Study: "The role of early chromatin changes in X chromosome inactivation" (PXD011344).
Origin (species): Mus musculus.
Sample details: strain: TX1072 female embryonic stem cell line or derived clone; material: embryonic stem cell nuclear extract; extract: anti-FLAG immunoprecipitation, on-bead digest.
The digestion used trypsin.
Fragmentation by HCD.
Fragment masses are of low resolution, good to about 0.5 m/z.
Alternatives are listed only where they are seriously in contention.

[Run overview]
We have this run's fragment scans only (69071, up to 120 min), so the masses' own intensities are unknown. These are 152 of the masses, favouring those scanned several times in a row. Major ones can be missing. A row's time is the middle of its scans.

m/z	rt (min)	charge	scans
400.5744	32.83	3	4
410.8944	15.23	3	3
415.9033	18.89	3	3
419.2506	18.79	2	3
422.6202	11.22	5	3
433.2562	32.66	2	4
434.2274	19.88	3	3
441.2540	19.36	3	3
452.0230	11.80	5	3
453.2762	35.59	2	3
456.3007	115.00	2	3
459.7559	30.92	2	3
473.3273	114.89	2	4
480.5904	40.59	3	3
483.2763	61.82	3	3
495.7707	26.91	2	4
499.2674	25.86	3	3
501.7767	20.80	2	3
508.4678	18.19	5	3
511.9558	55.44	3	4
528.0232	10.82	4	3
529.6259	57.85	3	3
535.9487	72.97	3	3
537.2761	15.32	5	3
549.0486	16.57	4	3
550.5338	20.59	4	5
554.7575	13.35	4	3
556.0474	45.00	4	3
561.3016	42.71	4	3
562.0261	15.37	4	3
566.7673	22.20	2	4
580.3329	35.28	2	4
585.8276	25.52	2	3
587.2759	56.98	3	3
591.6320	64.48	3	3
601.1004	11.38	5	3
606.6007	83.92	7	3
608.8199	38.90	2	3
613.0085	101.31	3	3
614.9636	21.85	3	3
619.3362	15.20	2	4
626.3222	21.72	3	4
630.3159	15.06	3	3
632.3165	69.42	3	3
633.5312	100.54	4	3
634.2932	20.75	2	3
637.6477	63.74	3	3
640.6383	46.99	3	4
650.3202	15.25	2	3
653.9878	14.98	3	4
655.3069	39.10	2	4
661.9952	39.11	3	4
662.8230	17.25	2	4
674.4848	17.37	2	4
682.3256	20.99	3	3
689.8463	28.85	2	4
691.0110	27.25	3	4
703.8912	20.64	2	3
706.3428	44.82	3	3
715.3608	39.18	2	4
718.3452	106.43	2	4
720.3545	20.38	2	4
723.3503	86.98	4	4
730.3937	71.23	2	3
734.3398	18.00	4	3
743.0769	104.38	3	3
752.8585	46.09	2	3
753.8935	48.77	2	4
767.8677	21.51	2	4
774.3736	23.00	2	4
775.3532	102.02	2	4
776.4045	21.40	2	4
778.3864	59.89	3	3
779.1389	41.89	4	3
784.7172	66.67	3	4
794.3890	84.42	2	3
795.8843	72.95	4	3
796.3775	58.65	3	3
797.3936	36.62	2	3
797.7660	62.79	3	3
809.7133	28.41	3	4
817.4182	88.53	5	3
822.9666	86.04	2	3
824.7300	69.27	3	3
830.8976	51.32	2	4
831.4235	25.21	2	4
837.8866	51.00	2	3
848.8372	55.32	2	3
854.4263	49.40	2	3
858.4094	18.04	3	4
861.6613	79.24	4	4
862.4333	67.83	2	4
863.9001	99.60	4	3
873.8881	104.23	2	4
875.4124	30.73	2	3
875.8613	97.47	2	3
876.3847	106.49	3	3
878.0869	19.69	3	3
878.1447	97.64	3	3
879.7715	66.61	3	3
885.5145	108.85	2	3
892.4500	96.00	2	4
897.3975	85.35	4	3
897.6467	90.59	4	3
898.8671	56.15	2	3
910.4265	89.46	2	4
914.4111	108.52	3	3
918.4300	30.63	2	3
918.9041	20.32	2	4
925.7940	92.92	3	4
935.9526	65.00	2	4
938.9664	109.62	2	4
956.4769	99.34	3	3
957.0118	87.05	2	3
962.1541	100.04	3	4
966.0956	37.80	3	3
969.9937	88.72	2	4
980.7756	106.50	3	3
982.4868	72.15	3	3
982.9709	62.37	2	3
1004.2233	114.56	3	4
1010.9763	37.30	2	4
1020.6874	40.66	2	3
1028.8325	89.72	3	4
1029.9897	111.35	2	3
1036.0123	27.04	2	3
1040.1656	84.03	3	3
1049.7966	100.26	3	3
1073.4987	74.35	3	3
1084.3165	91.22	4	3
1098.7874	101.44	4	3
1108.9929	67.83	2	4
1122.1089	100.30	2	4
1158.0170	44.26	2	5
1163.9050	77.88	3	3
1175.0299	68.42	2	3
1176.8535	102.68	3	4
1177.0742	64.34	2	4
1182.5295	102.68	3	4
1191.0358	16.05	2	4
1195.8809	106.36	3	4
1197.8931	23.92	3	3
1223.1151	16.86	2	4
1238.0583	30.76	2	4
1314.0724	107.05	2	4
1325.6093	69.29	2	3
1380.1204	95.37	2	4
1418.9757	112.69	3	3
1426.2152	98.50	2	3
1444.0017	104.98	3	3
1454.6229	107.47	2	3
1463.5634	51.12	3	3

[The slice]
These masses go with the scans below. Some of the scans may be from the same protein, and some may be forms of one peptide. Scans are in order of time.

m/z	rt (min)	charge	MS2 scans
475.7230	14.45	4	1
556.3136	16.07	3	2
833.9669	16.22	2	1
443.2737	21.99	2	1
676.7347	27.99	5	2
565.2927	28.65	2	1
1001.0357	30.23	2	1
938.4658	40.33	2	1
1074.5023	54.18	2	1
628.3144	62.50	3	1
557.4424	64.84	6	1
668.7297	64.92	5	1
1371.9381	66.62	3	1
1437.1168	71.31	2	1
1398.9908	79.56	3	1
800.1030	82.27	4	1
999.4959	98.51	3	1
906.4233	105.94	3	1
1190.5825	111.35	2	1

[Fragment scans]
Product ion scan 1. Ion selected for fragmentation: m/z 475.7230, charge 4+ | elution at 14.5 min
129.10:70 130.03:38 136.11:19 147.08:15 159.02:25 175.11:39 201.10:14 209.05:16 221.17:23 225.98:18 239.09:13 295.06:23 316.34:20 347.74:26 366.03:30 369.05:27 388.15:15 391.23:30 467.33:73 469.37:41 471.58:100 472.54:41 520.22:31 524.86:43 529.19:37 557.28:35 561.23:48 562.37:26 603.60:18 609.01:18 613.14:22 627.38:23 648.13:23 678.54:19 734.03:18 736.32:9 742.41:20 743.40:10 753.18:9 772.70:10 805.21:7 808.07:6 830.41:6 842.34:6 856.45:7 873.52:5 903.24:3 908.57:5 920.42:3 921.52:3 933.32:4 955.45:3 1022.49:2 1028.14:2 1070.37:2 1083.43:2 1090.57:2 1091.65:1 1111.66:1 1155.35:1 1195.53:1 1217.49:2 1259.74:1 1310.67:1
Call: RERHDKDWEQESER
Certainty: 0.99
From: PHD finger protein 3 (Phf3, B2RQG2)
Peaks accounted for: 129.10 a1 | 159.02 Imm-W | 175.11 y1 | 347.74 b5^2 | 391.23 y3 | 469.37 b7^2 | 471.58 precursor-H2O^4 | 520.22 y4 | 561.23 b4-H2O | 603.60 y9^2 | 648.13 y5 | 808.07 y12^2 | 920.42 b7-NH3

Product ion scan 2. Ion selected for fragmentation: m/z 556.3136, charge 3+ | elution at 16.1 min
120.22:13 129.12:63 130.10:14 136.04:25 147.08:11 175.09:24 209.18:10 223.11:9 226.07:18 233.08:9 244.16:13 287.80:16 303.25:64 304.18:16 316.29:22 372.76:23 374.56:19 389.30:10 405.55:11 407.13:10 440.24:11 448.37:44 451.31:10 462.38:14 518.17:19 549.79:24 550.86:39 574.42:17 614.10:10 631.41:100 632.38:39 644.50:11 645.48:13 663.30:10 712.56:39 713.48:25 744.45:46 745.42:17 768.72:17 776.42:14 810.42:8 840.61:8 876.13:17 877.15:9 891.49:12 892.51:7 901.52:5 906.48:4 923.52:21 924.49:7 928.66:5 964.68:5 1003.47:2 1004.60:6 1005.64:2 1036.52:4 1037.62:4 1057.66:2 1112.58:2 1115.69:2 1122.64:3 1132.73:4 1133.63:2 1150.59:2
Call: DKYKQIFLGGVDKR
Certainty: 0.99
From: ADP/ATP translocase 2 (Slc25a5, P51881)
Peaks accounted for: 120.22 Imm-F | 136.04 Imm-Y | 175.09 y1 | 226.07 b2-H2O | 244.16 b2 | 287.80 y5^2 | 303.25 y2 | 316.29 y6^2 | 372.76 y7^2 | 407.13 b3 | 462.38 b7^2 | 574.42 y5 | 631.41 y6 | 632.38 y6 iso1 | 663.30 b5 | 712.56 y12^2 | 744.45 y7 | 745.42 y7 iso1 | 776.42 b6 | 891.49 y8 | 892.51 y8 iso1 | 906.48 b7-NH3 | 923.52 b7 | 924.49 b7 iso1 | 1004.60 y9 | 1005.64 y9 iso1 | 1036.52 b8 | 1150.59 b10

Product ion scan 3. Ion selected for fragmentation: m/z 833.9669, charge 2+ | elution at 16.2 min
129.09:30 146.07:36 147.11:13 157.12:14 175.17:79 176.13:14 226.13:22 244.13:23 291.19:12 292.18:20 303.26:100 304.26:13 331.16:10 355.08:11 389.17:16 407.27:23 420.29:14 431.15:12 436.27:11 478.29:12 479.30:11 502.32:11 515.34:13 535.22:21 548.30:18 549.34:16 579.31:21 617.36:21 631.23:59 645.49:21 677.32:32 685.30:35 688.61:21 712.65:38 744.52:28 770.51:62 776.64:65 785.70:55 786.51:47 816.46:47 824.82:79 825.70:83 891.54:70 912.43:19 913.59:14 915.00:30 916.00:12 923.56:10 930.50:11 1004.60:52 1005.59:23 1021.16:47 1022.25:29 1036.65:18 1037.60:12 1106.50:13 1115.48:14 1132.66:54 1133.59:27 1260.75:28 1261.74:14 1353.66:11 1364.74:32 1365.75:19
The same neutral mass as scan 2, in a different charge state and at about the same time. The peaks in common include that scan's b7, b8, y1, y2, y7, y8, y9 and y12^2.
Call: DKYKQIFLGGVDKR
Certainty: 0.99
From: ADP/ATP translocase 2 (Slc25a5, P51881)
Peaks accounted for: 157.12 y1-H2O | 175.17 y1 | 226.13 b2-H2O | 244.13 b2 | 303.26 y2 | 389.17 b3-H2O | 407.27 b3 | 535.22 b4 | 631.23 y6 or y11^2 | 645.49 b5-H2O | 712.65 y12^2 | 744.52 y7 | 776.64 y13^2 or b6 | 824.82 precursor-H2O^2 | 891.54 y8 | 923.56 b7 | 1004.60 y9 | 1005.59 y9 iso1 | 1036.65 b8 | 1037.60 b8 iso1 | 1132.66 y10 | 1260.75 y11 | 1261.74 y11 iso1 | 1364.74 b12 | 1365.75 b12 iso1

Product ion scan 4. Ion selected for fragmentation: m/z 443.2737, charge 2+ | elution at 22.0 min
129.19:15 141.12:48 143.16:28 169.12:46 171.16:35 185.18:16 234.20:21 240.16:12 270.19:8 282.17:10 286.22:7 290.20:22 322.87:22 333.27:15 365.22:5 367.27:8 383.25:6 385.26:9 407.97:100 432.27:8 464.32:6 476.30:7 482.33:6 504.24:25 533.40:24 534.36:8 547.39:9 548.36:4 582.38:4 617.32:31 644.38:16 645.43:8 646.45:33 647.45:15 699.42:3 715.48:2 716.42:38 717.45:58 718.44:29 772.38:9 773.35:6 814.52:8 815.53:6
Call: APALTVVSK
Certainty: 0.99
From: Unconventional myosin-XIX (Myo19, Q5SV80)
Peaks accounted for: 129.19 y1-H2O | 141.12 a2 | 169.12 b2 | 234.20 y2 | 240.16 b3 | 333.27 y3 | 407.97 y8^2 | 432.27 y4 | 533.40 y5 | 534.36 y5 iso1 | 646.45 y6 | 647.45 y6 iso1 | 699.42 y7-H2O | 717.45 y7 | 718.44 y7 iso1 | 814.52 y8 | 815.53 y8 iso1

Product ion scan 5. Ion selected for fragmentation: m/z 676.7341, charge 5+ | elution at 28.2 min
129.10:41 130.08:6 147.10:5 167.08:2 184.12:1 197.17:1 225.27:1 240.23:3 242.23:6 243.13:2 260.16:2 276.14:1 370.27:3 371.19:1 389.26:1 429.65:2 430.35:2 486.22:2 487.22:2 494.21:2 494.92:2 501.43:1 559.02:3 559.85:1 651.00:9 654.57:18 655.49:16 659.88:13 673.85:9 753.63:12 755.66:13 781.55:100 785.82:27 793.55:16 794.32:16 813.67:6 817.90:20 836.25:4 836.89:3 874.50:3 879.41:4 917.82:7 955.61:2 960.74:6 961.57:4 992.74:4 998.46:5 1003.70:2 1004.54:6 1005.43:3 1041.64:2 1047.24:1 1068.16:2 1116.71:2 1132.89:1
Call: unknown

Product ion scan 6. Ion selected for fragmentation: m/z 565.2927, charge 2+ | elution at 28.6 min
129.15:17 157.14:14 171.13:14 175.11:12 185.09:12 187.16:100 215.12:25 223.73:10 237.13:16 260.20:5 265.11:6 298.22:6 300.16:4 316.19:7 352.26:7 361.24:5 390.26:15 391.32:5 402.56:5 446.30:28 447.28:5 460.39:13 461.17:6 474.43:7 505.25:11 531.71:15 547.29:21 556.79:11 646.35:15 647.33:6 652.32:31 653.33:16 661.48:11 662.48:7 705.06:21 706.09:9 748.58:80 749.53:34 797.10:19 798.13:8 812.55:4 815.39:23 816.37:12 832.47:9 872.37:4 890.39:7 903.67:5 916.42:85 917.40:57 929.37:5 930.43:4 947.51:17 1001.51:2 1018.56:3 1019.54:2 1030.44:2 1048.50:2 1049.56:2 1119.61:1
Call: no peptide assigned

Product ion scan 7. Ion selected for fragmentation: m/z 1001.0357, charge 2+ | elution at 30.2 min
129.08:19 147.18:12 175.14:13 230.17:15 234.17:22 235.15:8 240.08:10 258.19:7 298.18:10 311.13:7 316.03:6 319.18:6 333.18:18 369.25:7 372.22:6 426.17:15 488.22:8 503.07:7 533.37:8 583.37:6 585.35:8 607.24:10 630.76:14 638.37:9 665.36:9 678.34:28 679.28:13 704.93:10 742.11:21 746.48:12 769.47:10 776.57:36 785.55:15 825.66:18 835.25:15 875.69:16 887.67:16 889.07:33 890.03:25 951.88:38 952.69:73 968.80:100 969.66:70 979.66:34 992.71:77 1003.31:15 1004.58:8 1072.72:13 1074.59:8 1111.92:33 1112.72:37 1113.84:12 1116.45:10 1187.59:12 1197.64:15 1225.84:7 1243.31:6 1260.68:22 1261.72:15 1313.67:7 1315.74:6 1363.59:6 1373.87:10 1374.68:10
Compared with scan 4, the neutral mass is about 1115.52 Da heavier. Recurring here: scan 4's y2, y3 and y5.
Call: TQEELSGQSRAPALTVVSK
Certainty: 0.99
From: Unconventional myosin-XIX (Myo19, Q5SV80)
Peaks accounted for: 129.08 y1-H2O | 147.18 y1 | 230.17 b2 | 234.17 y2 | 316.03 y3-NH3 | 333.18 y3 | 488.22 b4 | 533.37 y5 | 583.37 b5-H2O | 678.34 b13^2 | 785.55 b15^2 | 1116.45 b10 | 1187.59 b11 | 1313.67 y13

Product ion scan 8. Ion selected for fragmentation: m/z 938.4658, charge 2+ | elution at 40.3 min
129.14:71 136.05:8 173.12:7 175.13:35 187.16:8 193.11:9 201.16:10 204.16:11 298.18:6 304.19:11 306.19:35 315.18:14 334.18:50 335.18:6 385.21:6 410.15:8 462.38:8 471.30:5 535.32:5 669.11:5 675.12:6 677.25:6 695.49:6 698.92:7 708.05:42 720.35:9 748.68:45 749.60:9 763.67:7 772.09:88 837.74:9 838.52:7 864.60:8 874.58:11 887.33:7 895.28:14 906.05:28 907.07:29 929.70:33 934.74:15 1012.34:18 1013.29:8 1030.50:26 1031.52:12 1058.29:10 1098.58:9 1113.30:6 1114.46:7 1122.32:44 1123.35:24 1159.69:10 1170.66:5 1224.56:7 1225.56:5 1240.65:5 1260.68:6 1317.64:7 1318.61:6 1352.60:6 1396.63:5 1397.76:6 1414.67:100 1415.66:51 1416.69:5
Call: FWKPGTEGPGVSISEER
Certainty: 0.99
From: Probable ATP-dependent RNA helicase DHX35 (Dhx35, A2ACQ1)
Peaks accounted for: 175.13 y1 | 304.19 y2 | 306.19 a2 | 334.18 b2 | 462.38 b3 | 698.92 y14-H2O^2 | 708.05 y14^2 | 720.35 y6 | 772.09 y15^2 | 929.70 precursor-H2O^2 | 1030.50 y10 | 1031.52 y10 iso1 | 1159.69 y11 | 1260.68 y12 | 1317.64 y13 | 1318.61 y13 iso1 | 1396.63 y14-H2O | 1397.76 y14-NH3 | 1414.67 y14 | 1415.66 y14 iso1

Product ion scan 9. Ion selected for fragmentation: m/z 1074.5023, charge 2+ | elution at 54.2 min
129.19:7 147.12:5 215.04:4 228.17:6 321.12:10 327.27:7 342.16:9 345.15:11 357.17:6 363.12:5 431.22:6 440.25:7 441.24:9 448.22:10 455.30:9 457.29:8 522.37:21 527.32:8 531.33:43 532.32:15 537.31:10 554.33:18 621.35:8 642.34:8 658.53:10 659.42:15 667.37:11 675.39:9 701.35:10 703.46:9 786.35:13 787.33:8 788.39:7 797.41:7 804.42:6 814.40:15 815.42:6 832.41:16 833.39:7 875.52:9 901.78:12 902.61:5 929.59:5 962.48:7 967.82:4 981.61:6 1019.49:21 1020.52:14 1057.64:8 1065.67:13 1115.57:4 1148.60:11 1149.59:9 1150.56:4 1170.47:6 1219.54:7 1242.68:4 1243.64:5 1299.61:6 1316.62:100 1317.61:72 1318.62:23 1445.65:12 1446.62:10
Call: MSSGLGGLEPAEGSSEQPLCAK
Certainty: 0.99
From: Unconventional myosin-XIX (Myo19, Q5SV80)
Peaks accounted for: 129.19 y1-H2O | 147.12 y1 | 321.12 y3 | 345.15 b4-H2O | 363.12 b4 | 448.22 a5 | 531.33 y5 | 532.32 y5 iso1 | 642.34 y6-NH3 | 659.42 y6 | 675.39 a8 | 703.46 b8 | 788.39 y7 | 804.42 a9 | 814.40 b9-H2O | 832.41 b9 | 833.39 b9 iso1 | 875.52 y8 | 929.59 b10 | 962.48 y9 | 1019.49 y10 | 1020.52 y10 iso1 | 1065.67 precursor-H2O^2 | 1148.60 y11 | 1149.59 y11 iso1 | 1219.54 y12 | 1299.61 y13-NH3 | 1316.62 y13 | 1317.61 y13 iso1 | 1445.65 y14 | 1446.62 y14 iso1

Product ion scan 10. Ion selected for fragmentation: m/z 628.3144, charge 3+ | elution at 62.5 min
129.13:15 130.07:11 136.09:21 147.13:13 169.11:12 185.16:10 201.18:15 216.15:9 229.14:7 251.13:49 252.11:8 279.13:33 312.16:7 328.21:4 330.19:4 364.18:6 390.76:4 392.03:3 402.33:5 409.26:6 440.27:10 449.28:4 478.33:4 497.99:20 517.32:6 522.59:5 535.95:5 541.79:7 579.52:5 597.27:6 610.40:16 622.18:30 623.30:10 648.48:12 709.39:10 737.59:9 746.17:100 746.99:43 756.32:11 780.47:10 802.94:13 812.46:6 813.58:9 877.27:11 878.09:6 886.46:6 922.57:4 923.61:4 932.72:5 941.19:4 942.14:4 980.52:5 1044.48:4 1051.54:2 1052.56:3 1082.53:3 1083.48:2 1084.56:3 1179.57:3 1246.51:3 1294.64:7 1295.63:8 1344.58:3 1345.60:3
Call: unidentified

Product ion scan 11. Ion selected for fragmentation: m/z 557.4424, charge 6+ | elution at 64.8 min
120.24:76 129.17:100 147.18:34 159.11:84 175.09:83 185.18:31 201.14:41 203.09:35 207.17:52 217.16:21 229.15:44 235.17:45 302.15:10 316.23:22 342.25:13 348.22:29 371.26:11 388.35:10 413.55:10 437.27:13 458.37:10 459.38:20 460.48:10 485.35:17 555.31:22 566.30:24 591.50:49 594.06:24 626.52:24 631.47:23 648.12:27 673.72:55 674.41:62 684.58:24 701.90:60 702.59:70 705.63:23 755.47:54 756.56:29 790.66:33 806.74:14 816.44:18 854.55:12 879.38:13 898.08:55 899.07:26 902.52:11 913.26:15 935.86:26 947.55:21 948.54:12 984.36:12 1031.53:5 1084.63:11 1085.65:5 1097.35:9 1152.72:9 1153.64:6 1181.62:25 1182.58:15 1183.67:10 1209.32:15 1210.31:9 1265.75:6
Call: FSVCVLGDQQHCDEAKAVDIPHMDIEALKK
Certainty: 0.99
From: a variant or close relative of Large ribosomal subunit protein uL1 (Rpl10a, P53026)
Peaks accounted for: 120.24 Imm-F | 129.17 y1-H2O | 147.18 y1 | 207.17 a2 | 217.16 b2-H2O | 235.17 b2 | 316.23 b3-H2O | 371.26 y3-NH3 | 388.35 y3 | 437.27 b4 | 459.38 y4 | 591.50 y10^2 | 594.06 y16^3 | 631.47 b6-H2O | 648.12 y11^2 | 705.63 y12^2 | 790.66 y14^2 | 816.44 y7 | 854.55 y15^2 | 898.08 y24^3 | 935.86 y25^3 | 947.55 y8 | 948.54 y8 iso1 | 1084.63 y9 | 1085.65 y9 iso1 | 1181.62 y10 | 1182.58 y10 iso1

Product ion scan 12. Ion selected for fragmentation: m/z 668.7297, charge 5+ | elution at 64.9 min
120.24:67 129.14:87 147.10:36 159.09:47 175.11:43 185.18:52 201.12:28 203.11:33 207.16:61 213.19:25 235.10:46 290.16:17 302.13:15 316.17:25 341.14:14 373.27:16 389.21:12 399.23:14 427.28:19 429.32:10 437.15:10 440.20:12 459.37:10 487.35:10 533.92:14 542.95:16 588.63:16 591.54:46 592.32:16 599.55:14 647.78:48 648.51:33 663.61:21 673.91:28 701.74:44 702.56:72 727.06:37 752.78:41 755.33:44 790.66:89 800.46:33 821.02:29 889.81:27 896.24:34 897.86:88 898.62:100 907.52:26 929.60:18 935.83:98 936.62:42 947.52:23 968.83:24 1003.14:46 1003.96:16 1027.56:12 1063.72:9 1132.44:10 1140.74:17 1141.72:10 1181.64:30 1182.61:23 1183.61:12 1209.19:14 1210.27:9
Same neutral mass as scan 11, at another charge and at about the same time. Recurring here: scan 11's y1, y4, y8, y10, y10^2, y14^2, y24^3 and y25^3.
Call: FSVCVLGDQQHCDEAKAVDIPHMDIEALKK
Certainty: 0.99
From: a variant or close relative of Large ribosomal subunit protein uL1 (Rpl10a, P53026)
Peaks accounted for: 120.24 Imm-F | 129.14 y1-H2O | 147.10 y1 | 207.16 a2 | 235.10 b2 | 316.17 b3-H2O | 437.15 b4 | 459.37 y4 | 542.95 y9^2 | 591.54 y10^2 | 701.74 y6 | 752.78 b21^3 | 790.66 y14^2 | 889.81 y16^2 | 897.86 y24^3 | 907.52 b17-H2O^2 | 929.60 y8-H2O or y25-H2O^3 | 935.83 y25^3 | 947.52 y8 | 968.83 y26^3 | 1003.14 y27^3 or y18-H2O^2 | 1063.72 y19^2 | 1132.44 y20^2 | 1181.64 y10 | 1182.61 y10 iso1

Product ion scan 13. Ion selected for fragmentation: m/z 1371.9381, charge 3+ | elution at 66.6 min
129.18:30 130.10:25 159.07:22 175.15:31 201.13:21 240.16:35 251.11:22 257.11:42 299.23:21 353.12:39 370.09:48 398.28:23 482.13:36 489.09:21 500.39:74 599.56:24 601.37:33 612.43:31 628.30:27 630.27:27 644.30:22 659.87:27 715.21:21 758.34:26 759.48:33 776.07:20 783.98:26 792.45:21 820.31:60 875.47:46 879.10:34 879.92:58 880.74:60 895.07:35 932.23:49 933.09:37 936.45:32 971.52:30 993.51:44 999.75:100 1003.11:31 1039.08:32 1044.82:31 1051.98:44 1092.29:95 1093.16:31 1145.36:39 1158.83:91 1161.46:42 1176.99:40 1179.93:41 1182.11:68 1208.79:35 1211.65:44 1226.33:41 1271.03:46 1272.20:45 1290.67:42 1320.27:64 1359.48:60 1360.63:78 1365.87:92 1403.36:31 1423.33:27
Call: QQLEEEEEQFSGVQMDENVLNANSEEEMEDTPKQK selected as M+2
Certainty: 0.75
Not ruled out: QQLEEEEEQFSGVQMDEN(deam)VLNANSEEEMEDTPKQK selected as M+1, probability 0.10
Deamidation and a 13C precursor both add about 1 Da.
From: DnaJ homolog subfamily C member 21 (Dnajc21, E9Q8D0), if the peptide is right
Peaks accounted for, assuming the first: 129.18 y1-H2O or b2^2 | 251.11 y4^2 | 257.11 b2 | 370.09 b3 | 489.09 y8^2 | 500.39 y4 | 601.37 y5 | 628.30 b5 | 1182.11 b20^2 | 1226.33 y21^2

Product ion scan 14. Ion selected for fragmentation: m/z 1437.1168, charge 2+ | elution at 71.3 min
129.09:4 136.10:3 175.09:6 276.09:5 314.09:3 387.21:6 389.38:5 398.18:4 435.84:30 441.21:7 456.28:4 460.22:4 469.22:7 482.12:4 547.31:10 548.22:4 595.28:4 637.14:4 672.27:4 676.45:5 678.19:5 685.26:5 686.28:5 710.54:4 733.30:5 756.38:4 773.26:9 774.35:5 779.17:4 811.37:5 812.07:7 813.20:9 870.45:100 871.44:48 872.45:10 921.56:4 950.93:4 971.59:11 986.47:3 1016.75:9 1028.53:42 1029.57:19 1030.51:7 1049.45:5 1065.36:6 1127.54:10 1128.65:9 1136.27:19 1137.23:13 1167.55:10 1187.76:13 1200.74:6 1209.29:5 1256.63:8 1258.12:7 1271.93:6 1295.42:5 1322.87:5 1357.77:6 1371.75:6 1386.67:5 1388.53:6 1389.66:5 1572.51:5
Call: no peptide assigned

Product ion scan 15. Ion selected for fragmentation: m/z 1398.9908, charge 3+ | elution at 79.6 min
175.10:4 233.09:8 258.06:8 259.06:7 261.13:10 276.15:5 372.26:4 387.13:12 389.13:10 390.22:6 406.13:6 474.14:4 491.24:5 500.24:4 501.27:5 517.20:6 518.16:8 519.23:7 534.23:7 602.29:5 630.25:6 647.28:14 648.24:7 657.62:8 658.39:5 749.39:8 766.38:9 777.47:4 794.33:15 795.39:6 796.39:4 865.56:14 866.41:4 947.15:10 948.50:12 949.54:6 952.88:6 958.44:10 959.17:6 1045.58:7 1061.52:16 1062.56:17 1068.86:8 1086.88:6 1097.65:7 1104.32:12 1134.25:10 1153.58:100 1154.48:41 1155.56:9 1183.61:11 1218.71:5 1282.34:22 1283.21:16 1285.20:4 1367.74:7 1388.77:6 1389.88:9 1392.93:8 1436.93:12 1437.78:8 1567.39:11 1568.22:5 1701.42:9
Call: LFQEEFPGIPYPPDAAVECHRGECQSEGVLFFQGNRK
Certainty: 0.90
From: Hemopexin (Hpx, Q91X72)
Peaks accounted for: 233.09 a2 | 261.13 b2 | 372.26 b3-NH3 | 389.13 b3 | 474.14 y4 | 500.24 b4-H2O | 501.27 b4-NH3 | 518.16 b4 | 602.29 y5 | 630.25 b5-NH3 | 647.28 b5 | 648.24 b5 iso1 | 749.39 y6 | 766.38 a6 | 794.33 b6 | 795.39 b6 iso1 | 948.50 b8 | 949.54 b8 iso1 | 1061.52 b9 | 1153.58 y20-H2O^2 | 1183.61 y32^3 | 1218.71 b22-H2O^2 | 1392.93 precursor-H2O^3 | 1701.42 y31^2

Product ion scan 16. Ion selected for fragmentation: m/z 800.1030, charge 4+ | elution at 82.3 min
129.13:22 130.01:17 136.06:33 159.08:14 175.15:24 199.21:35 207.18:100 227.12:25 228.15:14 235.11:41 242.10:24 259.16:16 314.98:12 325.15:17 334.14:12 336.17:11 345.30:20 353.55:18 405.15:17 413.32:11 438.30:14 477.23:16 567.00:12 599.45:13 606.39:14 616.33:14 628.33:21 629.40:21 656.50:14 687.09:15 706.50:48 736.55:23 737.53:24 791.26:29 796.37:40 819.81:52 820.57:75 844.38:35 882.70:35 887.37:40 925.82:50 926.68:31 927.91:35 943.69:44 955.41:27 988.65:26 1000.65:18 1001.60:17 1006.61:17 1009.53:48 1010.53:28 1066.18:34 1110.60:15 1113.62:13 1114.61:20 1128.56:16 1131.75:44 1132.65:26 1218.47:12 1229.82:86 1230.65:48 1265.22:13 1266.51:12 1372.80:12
Call: SFTSMDAPVMIMN(deam)GKDEMHDVEDELAQR
Certainty: 0.80
Not ruled out: SFTSMDAPVMIMNGKDEMHDVEDELAQ(deam)R, probability 0.05
The peaks do not settle the modification site.
From: Gamma-adducin (Add3, Q9QYB5)
Peaks accounted for, assuming the first: 175.15 y1 | 207.18 a2 | 235.11 b2 | 336.17 b3 | 405.15 b4-H2O | 606.39 y10^2 | 616.33 y5 | 656.50 b12^2 | 736.55 y12^2 | 925.82 y24^3 | 943.69 y16^2 | 988.65 y26^3 | 1000.65 y17-H2O^2 | 1009.53 y17^2 | 1066.18 y18^2 | 1131.75 y19^2 | 1229.82 y21^2 | 1265.22 y22^2

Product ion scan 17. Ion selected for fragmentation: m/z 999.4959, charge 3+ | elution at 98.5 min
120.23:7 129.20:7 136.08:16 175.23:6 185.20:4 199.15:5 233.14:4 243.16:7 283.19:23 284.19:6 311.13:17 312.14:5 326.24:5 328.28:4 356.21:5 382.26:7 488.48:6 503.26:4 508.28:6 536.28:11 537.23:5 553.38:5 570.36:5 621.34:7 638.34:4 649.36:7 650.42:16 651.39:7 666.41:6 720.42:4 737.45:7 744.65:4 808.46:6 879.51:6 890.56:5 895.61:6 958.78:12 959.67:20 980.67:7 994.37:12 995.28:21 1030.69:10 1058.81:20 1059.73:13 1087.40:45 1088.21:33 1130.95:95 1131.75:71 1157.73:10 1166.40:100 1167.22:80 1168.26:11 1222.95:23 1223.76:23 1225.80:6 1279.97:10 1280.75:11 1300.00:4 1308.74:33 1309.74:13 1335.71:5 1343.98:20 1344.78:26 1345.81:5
Call: YFAGNLASGGAAGATSLCFVYPLDFARTR
Certainty: 0.99
From: ADP/ATP translocase 2 (Slc25a5, P51881) (or a close relative)
Peaks accounted for: 120.23 Imm-F | 136.08 Imm-Y | 175.23 y1 | 283.19 a2 | 311.13 b2 | 382.26 b3 | 488.48 y8^2 | 503.26 y4 | 536.28 b5-NH3 | 537.23 b5-NH3 iso1 | 553.38 b5 | 638.34 a6 | 649.36 b6-NH3 | 650.42 y5 | 651.39 y5 iso1 | 666.41 b6 | 720.42 b7-NH3 | 737.45 b7 | 744.65 y12^2 | 958.78 y17^2 or y8-NH3 | 994.37 y18^2 | 1058.81 y20^2 | 1087.40 y21^2 | 1130.95 y22^2 | 1166.40 y23^2 | 1222.95 y24^2 | 1279.97 y25^2 | 1343.98 y27^2

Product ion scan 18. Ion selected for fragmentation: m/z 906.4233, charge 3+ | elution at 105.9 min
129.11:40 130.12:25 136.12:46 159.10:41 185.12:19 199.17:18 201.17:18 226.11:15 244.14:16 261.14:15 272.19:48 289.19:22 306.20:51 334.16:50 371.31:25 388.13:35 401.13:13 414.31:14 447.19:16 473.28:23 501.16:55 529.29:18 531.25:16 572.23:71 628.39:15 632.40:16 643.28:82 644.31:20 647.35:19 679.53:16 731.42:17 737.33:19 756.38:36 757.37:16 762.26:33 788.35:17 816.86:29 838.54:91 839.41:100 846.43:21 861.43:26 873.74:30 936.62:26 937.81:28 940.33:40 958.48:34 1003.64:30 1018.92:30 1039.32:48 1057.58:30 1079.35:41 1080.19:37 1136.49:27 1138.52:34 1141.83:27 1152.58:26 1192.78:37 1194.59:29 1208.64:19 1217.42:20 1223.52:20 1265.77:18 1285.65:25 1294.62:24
Call: WFILTDNCLYYFEYTTDKEPR
Certainty: 0.99
From: Cytohesin-2 (Cyth2, P63034) (or a close relative)
Peaks accounted for: 136.12 Imm-Y | 159.10 Imm-W | 201.17 y3^2 | 272.19 y2 | 306.20 a2 | 334.16 b2 | 401.13 y3 | 447.19 b3 | 529.29 y4 | 643.28 y10^2 | 846.43 y7 | 936.62 b14^2 | 1079.35 y17^2 | 1136.49 y18^2 | 1138.52 y9 | 1192.78 y19^2 | 1223.52 b19^2 | 1285.65 y10

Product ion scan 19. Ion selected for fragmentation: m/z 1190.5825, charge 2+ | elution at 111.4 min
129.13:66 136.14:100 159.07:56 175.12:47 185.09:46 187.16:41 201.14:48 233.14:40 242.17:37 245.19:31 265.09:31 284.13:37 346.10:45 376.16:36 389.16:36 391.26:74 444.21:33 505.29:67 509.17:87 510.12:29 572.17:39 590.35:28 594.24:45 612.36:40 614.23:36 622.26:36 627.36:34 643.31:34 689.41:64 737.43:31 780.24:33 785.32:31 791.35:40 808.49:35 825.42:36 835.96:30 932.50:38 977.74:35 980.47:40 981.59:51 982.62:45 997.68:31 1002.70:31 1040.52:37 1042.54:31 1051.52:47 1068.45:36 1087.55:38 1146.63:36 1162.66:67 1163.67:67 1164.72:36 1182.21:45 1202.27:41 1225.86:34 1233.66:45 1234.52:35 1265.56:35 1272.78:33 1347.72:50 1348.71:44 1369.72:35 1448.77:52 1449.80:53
Call: YTEDIFYTNAGCTLVALNPFK
Certainty: 0.99
From: Unconventional myosin-XIX (Myo19, Q5SV80)
Peaks accounted for: 129.13 y1-H2O | 265.09 b2 | 376.16 b3-H2O | 391.26 y3 | 505.29 y4 | 509.17 b4 | 510.12 b4 iso1 | 622.26 b5 | 689.41 y6 | 932.50 b7 | 1002.70 y9 | 1162.66 y11 | 1233.66 y12 | 1234.52 y12 iso1 | 1347.72 y13 | 1348.71 y13 iso1 | 1448.77 y14 | 1449.80 y14 iso1

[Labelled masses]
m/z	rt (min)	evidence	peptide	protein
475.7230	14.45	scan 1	RERHDKDWEQESER	Phf3
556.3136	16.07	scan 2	DKYKQIFLGGVDKR	Slc25a5
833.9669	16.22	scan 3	DKYKQIFLGGVDKR	Slc25a5
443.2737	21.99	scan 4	APALTVVSK	Myo19
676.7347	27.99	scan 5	unknown	-
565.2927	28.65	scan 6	unknown	-
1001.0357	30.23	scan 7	TQEELSGQSRAPALTVVSK	Myo19
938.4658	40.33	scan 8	FWKPGTEGPGVSISEER	Dhx35
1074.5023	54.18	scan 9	MSSGLGGLEPAEGSSEQPLCAK	Myo19
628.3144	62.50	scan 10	unknown	-
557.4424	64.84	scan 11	FSVCVLGDQQHCDEAKAVDIPHMDIEALKK	a variant or close relative of Rpl10a
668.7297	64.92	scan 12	FSVCVLGDQQHCDEAKAVDIPHMDIEALKK	a variant or close relative of Rpl10a
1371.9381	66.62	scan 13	QQLEEEEEQFSGVQMDENVLNANSEEEMEDTPKQK selected as M+2 (uncertain)	Dnajc21, if the peptide is right
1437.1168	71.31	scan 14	unknown	-
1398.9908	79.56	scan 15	LFQEEFPGIPYPPDAAVECHRGECQSEGVLFFQGNRK	Hpx
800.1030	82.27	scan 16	SFTSMDAPVMIMN(deam)GKDEMHDVEDELAQR (site uncertain)	Add3
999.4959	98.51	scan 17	YFAGNLASGGAAGATSLCFVYPLDFARTR	Slc25a5 (or a close relative)
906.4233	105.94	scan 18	WFILTDNCLYYFEYTTDKEPR	Cyth2 (or a close relative)
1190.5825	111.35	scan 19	YTEDIFYTNAGCTLVALNPFK	Myo19

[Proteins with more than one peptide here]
- Scans 2, 3 and 17: 2 peptides of ADP/ATP translocase 2 (Slc25a5, P51881). These scans cover residues 93-106 and 112-140 of its 298 residues. 1 of the peptides could also come from a close relative.
- Scans 4, 7, 9 and 19: 4 peptides of Unconventional myosin-XIX (Myo19, Q5SV80). These scans cover residues 59-79, 579-597 and 679-700 of its 963 residues.